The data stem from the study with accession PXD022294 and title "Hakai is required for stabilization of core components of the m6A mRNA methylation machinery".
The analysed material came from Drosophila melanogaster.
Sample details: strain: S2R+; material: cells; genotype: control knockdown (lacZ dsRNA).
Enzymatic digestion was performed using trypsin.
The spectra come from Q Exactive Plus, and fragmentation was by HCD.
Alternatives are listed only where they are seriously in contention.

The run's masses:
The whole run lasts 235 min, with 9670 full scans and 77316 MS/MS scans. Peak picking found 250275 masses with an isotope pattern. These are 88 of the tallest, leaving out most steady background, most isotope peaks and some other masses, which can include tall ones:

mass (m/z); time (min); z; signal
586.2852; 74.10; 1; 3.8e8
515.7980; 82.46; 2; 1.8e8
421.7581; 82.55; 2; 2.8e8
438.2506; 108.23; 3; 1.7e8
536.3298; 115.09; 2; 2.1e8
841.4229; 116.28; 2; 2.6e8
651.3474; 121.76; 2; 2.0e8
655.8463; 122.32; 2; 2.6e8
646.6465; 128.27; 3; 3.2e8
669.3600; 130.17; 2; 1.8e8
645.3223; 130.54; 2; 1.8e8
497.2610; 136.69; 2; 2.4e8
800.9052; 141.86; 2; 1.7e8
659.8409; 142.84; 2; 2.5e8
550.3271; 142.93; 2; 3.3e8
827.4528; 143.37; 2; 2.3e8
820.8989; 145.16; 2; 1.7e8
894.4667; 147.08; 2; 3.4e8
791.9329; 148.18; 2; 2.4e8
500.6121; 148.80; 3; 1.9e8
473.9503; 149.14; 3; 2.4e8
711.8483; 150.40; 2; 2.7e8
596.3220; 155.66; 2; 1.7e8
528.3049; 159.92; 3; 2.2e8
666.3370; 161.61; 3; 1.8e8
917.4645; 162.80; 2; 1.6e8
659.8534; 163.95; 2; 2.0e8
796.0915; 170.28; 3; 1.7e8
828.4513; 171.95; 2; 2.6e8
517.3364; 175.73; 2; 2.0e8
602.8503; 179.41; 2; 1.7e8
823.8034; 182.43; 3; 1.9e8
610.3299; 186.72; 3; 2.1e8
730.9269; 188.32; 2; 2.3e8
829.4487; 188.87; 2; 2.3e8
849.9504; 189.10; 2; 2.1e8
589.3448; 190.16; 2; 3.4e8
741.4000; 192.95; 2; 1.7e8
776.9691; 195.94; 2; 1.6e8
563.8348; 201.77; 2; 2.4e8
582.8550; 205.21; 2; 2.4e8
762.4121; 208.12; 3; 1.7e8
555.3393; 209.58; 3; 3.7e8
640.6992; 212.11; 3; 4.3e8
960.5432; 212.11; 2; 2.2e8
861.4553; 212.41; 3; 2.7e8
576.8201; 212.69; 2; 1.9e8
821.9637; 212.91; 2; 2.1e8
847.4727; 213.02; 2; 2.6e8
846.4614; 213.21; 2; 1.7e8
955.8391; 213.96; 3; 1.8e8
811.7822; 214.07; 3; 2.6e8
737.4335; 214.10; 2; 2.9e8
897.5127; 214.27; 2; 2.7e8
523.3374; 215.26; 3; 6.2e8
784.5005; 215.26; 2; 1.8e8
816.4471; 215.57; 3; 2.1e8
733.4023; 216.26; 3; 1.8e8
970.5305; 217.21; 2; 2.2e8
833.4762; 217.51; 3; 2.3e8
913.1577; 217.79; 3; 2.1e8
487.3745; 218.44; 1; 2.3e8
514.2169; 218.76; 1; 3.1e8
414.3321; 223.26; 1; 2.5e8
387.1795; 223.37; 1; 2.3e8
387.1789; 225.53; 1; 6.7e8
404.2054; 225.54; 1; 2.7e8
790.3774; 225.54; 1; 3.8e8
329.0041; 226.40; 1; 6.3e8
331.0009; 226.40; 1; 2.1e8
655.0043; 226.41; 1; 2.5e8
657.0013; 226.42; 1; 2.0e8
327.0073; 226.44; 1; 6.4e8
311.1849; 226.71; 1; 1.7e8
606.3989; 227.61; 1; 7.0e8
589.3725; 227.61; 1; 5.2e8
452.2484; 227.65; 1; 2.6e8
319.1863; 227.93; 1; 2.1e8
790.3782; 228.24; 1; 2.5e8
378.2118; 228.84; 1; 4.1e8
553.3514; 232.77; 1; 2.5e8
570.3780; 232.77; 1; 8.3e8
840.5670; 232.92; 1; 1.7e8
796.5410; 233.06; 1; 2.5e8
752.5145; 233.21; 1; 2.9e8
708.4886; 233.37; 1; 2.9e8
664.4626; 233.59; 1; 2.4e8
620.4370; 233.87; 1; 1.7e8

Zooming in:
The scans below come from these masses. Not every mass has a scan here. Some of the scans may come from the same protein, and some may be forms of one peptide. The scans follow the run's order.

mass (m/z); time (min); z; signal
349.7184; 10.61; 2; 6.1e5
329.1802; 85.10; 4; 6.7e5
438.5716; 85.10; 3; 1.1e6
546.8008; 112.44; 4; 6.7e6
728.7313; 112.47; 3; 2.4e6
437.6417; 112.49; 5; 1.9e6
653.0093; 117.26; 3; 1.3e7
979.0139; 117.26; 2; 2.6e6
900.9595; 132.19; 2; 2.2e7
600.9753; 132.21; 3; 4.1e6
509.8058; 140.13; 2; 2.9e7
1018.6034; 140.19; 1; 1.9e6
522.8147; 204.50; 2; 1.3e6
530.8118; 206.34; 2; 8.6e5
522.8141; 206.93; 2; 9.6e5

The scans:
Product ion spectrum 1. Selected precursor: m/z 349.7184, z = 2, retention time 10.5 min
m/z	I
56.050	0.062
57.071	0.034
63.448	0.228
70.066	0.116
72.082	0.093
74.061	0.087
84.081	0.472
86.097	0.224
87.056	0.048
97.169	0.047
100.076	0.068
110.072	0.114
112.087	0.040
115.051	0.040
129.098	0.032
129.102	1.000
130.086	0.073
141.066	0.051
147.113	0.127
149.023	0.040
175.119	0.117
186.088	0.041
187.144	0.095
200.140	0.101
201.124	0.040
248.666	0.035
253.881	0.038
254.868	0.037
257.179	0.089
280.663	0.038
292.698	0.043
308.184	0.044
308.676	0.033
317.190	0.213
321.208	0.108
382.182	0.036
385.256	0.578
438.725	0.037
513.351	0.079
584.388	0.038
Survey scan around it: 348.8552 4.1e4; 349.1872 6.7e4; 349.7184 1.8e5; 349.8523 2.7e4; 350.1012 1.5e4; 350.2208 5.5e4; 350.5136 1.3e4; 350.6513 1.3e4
Candidates, best first: {"GGAKPLR": "98%"}
From: DNA damage-binding protein 1 (pic, Q9XYZ5)
Identified fragments: imm. P (70.066), imm. K-NH3 (84.081), imm. L/I (86.097), a2 (87.056), imm. R-NH3 (112.087), b2 (115.051), y1 (175.119), b3 (186.088), y4-NH3++ (248.666), y4++ (257.179), y5++ (292.698), y6++ (321.208), y3 (385.256), y4 (513.351), y5 (584.388)

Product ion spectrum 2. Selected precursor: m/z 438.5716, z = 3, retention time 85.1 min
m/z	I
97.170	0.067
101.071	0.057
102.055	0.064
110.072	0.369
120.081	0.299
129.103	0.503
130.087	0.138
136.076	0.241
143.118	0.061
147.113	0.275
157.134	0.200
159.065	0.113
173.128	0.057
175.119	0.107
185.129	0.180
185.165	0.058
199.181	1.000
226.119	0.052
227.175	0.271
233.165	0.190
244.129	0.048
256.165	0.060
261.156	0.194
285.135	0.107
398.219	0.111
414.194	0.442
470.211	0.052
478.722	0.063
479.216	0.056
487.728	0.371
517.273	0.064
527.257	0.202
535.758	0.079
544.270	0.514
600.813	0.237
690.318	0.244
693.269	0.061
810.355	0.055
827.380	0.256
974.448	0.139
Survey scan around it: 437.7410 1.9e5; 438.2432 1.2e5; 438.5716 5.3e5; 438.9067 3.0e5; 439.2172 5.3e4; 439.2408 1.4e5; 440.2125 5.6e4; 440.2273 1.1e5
Candidates, best first: {"IIIFHYHENK": "99%"}
From: DNA damage-binding protein 1 (pic, Q9XYZ5)
Identified fragments: imm. E (102.055), imm. H (110.072), imm. F (120.081), y1-H2O (129.103), y1-NH3 (130.087), imm. Y (136.076), y1 (147.113), a2 (199.181), b2 (227.175), y2-NH3 (244.129), y2 (261.156), internal-FH (285.135), internal-IFH (398.219), y6++ (414.194), y7-H2O++ (478.722), y7-NH3++ (479.216), y7++ (487.728), y4 (527.257), y8-NH3++ (535.758), y8++ (544.270), y9++ (600.813), y5 (690.318), y6-NH3 (810.355), y6 (827.380), y7 (974.448)

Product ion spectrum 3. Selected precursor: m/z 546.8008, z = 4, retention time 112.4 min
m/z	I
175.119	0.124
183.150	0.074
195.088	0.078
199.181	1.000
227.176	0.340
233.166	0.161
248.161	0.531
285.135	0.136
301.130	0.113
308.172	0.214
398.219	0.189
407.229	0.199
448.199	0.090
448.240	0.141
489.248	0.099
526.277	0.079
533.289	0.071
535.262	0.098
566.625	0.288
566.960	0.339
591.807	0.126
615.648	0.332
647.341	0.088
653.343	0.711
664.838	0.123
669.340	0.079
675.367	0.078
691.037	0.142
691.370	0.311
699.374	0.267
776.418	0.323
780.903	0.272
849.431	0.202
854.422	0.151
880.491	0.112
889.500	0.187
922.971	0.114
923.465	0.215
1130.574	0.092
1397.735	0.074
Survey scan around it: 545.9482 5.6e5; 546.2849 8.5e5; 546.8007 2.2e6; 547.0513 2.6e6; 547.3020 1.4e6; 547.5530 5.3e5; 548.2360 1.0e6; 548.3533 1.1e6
Against scan 2, the neutral mass is about 870.48 Da heavier. The peaks in common include that scan's b2. Shifted by that mass, divided by the ion's charge: that scan's y4 to 1397.735 (y12 here), y6++ to 849.431 (y14++ here), y7++ to 922.971 (y15++ here).
Candidates, best first: {"IIIFHYHENKLTQVAETK": "99%"}
From: DNA damage-binding protein 1 (pic, Q9XYZ5)
Identified fragments: a2 (199.181), b2 (227.176), y2 (248.161), internal-FH (285.135), internal-HY (301.130), internal-IFH (398.219), internal-FHY (448.199), y4 (448.240), y14+++ (566.625), y14+++ 13C (566.960), y15+++ (615.648), y16+++ (653.343), y6 (675.367), y17+++ (691.037), y17+++ 13C (691.370), y12++ (699.374), y7 (776.418), y13++ (780.903), y14++ (849.431), y8 (889.500), y15++ (922.971), y15++ 13C (923.465), y12 (1397.735)

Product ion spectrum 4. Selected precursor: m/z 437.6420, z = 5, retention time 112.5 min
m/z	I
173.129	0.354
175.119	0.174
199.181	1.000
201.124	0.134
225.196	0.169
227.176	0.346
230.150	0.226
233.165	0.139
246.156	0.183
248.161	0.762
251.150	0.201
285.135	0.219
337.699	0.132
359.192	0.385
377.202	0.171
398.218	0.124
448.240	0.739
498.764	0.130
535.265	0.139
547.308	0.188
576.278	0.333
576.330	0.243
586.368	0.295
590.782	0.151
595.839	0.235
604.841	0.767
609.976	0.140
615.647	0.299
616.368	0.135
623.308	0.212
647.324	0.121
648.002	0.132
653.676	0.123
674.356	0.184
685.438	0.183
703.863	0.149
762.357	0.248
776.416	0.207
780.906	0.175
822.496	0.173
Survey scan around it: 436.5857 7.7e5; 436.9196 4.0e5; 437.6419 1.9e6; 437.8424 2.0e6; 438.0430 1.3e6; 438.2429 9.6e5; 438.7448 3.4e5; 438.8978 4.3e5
Same neutral mass as scan 3, in a different charge state and at about the same time. Recurring here: that scan's b2, y2, y4, y7, y13++ and y15+++.
Candidates, best first: {"IIIFHYHENKLTQVAETK": "90%"}
From: DNA damage-binding protein 1 (pic, Q9XYZ5)
Identified fragments: a2 (199.181), b2 (227.176), y2-H2O (230.150), y2 (248.161), internal-FH (285.135), y3-H2O (359.192), y3 (377.202), internal-IFH (398.218), y4 (448.240), y5 (547.308), y15+++ (615.647), y7 (776.416), y13++ (780.906)

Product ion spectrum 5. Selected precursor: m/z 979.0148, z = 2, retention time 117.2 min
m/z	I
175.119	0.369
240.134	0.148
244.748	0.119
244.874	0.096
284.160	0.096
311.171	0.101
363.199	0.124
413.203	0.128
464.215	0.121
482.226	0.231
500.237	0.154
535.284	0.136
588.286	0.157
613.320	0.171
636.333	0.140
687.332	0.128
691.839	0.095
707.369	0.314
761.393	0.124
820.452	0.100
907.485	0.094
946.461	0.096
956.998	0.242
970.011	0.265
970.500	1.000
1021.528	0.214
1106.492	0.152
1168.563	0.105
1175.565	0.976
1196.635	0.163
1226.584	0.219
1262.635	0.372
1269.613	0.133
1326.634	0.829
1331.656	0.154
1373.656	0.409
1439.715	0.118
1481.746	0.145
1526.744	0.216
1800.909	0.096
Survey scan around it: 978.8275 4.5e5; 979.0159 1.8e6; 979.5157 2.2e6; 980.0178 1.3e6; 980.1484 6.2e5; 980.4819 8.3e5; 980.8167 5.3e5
Candidates, best first: {"RIAYQESSQTFAVSTLR": "90%"}
From: DNA damage-binding protein 1 (pic, Q9XYZ5)
Identified fragments: y1 (175.119), internal-SQTF (464.215), b12++ (691.839), b6 (761.393), prec-H2O++ (970.011), prec-NH3++ (970.500), y11 (1196.635), b13 (1481.746), y16 (1800.909)

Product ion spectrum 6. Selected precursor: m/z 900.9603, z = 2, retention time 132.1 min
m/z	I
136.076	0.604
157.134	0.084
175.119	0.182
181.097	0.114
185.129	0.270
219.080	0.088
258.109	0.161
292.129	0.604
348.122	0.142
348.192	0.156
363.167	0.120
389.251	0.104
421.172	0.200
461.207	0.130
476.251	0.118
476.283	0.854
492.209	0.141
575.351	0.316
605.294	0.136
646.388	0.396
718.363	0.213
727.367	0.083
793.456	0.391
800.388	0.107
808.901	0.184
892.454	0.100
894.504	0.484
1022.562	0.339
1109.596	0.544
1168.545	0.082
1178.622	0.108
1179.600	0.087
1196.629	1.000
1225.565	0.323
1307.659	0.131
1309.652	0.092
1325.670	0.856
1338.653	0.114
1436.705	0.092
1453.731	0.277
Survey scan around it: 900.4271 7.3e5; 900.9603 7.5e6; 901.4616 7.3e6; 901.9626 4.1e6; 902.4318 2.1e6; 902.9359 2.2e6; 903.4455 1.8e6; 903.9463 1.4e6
Relative to scan 5, this peptide measures about 156.11 Da lighter. Shared peaks include that scan's y1 and y11. Shifted by that mass: that scan's b6 to 605.294 (b5 here).
Candidates, best first: {"IAYQESSQTFAVSTLR": "99%"}
From: DNA damage-binding protein 1 (pic, Q9XYZ5)
Identified fragments: imm. Y (136.076), a2 (157.134), y1 (175.119), b2 (185.129), internal-QE (258.109), internal-YQ (292.129), b3 (348.192), internal-AYQ (363.167), y3 (389.251), internal-YQE (421.172), b4 (476.251), y4 (476.283), internal-AYQE (492.209), y5 (575.351), b5 (605.294), y6 (646.388), y13-H2O++ (718.363), y13++ (727.367), y7 (793.456), y14-NH3++ (800.388), y14++ (808.901), prec-NH3++ (892.454), y8 (894.504), y9 (1022.562), y10 (1109.596), y11-H2O (1178.622), y11-NH3 (1179.600), y11 (1196.629), y12-H2O (1307.659), y12 (1325.670), y13-NH3 (1436.705), y13 (1453.731)

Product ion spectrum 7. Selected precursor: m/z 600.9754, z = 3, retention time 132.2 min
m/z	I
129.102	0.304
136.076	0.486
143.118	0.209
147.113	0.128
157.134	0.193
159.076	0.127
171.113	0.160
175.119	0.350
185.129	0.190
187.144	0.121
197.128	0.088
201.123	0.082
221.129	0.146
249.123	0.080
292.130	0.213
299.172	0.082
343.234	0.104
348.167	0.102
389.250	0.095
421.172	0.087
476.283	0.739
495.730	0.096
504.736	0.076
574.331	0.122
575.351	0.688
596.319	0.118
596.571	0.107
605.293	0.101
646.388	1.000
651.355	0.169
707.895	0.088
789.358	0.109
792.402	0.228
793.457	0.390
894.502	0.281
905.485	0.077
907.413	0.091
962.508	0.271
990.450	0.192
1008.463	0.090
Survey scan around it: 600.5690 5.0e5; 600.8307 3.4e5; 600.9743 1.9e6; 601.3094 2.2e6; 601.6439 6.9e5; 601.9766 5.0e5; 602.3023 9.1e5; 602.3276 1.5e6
The same neutral mass as scan 6, in a different charge state and at about the same time. Recurring here: scan 6's b5, y1, y3, y4, y5, y6, y7 and y8.
Candidates, best first: {"IAYQESSQTFAVSTLR": "99%"}
From: DNA damage-binding protein 1 (pic, Q9XYZ5)
Identified fragments: imm. Y (136.076), internal-AV-CO (143.118), a2 (157.134), internal-AV (171.113), y1 (175.119), b2 (185.129), internal-TF-CO (221.129), internal-TF (249.123), internal-YQ (292.130), y3 (389.250), internal-YQE (421.172), y4 (476.283), y5 (575.351), b5 (605.293), y6 (646.388), y7 (793.457), y8 (894.502), b8 (907.413), b9-H2O (990.450), b9 (1008.463)

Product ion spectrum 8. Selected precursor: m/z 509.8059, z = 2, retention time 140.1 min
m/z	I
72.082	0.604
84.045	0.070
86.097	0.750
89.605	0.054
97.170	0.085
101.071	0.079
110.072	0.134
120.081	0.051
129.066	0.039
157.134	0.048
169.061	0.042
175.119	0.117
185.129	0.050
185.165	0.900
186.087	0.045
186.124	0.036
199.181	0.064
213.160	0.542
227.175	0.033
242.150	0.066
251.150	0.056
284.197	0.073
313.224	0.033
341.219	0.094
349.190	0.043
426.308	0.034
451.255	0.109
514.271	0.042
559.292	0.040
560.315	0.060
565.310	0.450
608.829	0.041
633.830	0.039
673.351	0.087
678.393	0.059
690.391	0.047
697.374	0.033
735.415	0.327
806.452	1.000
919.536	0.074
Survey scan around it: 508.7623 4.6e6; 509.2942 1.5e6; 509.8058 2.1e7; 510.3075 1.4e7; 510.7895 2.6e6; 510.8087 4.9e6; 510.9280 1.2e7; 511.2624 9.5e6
Candidates, best first: {"VLAGIGSFVR": "99%"}
From: DNA damage-binding protein 1 (pic, Q9XYZ5)
Identified fragments: imm. V (72.082), imm. L/I (86.097), internal-AG-CO (101.071), imm. F (120.081), internal-AG (129.066), internal-LA-CO (157.134), y1 (175.119), internal-LA (185.129), a2 (185.165), b2 (213.160), internal-LAG (242.150), b3 (284.197), a4 (313.224), b4 (341.219), y5 (565.310), y6 (678.393), y7 (735.415), y8 (806.452), y9 (919.536)

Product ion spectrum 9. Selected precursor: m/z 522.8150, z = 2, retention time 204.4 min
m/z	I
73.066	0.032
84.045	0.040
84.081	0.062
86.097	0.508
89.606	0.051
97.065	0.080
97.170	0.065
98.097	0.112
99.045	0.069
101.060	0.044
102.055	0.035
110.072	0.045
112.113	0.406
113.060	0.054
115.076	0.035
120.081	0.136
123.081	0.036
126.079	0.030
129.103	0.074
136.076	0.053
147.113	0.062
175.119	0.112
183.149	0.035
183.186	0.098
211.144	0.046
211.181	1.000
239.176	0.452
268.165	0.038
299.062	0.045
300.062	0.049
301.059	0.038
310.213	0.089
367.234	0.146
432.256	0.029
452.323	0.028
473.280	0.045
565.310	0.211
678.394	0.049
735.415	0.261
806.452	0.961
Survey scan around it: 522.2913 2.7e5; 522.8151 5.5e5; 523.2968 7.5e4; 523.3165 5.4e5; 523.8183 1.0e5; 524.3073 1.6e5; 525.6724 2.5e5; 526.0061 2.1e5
Compared with scan 8, the neutral mass is about 26.02 Da heavier. Shared peaks include that scan's y1, y5, y6, y7 and y8. Shifted by that mass: scan 8's b2 to 239.176, b3 to 310.213, b4 to 367.234.
Candidates, best first: {"[Delta:H(2)C(2)]-VLAGIGSFVR": "80%"}
From: DNA damage-binding protein 1 (pic, Q9XYZ5), if the peptide is right
Identified fragments: imm. L/I (86.097), a1 (98.097), imm. F (120.081), y1 (175.119), a2 (211.181), b2 (239.176), b3 (310.213), b4 (367.234), y5 (565.310), y6 (678.394), y7 (735.415), y8 (806.452)

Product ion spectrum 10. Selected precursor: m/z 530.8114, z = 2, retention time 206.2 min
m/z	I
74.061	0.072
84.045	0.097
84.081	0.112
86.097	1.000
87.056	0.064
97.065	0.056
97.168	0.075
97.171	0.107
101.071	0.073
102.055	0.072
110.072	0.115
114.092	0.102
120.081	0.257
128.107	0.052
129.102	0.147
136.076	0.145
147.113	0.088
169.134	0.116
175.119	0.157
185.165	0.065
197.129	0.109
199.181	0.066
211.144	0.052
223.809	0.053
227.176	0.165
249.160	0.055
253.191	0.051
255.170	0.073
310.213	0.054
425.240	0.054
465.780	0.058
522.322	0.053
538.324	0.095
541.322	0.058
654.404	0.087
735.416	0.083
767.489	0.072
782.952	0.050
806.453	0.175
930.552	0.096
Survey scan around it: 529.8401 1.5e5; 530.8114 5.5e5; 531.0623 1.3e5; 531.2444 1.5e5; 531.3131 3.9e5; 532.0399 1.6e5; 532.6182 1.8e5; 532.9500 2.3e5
Candidates, best first: {"[Acetyl]-VLAGIGSFVR": "40%"}
From: DNA damage-binding protein 1 (pic, Q9XYZ5), if the peptide is right
Identified fragments: imm. L/I (86.097), a1 (114.092), imm. F (120.081), y1 (175.119), a2 (227.176), b2 (255.170), y7 (735.416), y8 (806.453)

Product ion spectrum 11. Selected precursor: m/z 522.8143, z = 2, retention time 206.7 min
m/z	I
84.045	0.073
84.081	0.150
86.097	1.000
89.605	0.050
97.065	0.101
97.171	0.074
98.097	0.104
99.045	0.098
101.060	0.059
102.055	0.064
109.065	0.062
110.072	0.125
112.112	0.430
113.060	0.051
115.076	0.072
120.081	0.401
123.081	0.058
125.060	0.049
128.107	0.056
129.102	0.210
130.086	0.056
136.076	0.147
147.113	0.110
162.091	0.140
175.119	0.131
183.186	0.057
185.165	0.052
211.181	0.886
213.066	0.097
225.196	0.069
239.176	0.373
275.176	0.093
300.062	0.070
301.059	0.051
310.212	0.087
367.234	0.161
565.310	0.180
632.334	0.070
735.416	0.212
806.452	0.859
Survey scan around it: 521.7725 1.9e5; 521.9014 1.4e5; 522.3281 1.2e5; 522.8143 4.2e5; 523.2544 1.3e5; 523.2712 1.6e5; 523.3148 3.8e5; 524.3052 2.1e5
Relative to scan 8, the neutral mass is about 26.02 Da heavier. Recurring here: that scan's y1, y5, y7 and y8. Shifted by that mass: scan 8's b2 to 239.176, b3 to 310.212, b4 to 367.234.
Candidates, best first: {"[Delta:H(2)C(2)]-VLAGIGSFVR": "85%"}
From: DNA damage-binding protein 1 (pic, Q9XYZ5)
Identified fragments: imm. L/I (86.097), a1 (98.097), imm. F (120.081), y1 (175.119), a2 (211.181), b2 (239.176), b3 (310.212), b4 (367.234), y5 (565.310), y7 (735.416), y8 (806.452)

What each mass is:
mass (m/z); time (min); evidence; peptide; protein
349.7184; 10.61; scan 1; GGAKPLR; pic
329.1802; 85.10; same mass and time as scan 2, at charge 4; IIIFHYHENK; pic
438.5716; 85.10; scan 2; IIIFHYHENK; pic
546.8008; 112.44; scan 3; IIIFHYHENKLTQVAETK; pic
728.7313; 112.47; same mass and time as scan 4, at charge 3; IIIFHYHENKLTQVAETK; pic
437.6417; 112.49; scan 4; IIIFHYHENKLTQVAETK; pic
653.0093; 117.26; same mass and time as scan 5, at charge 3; RIAYQESSQTFAVSTLR; pic
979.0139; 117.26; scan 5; RIAYQESSQTFAVSTLR; pic
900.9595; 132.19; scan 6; IAYQESSQTFAVSTLR; pic
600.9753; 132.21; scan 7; IAYQESSQTFAVSTLR; pic
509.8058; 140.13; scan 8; VLAGIGSFVR; pic
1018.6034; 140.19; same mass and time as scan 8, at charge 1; VLAGIGSFVR; pic
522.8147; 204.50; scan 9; [Delta:H(2)C(2)]-VLAGIGSFVR (uncertain); pic, if the peptide is right
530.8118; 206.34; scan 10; [Acetyl]-VLAGIGSFVR (only a guess); pic, if the peptide is right
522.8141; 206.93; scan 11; [Delta:H(2)C(2)]-VLAGIGSFVR; pic

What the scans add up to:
- Scans 1, 2, 3, 4, 5, 6, 7, 8 and 11: 6 peptides of DNA damage-binding protein 1 (pic, Q9XYZ5). These scans cover residues 722-738, 745-751, 849-866 and 881-890 of its 1140 residues. Scans 9 and 10 may belong here too.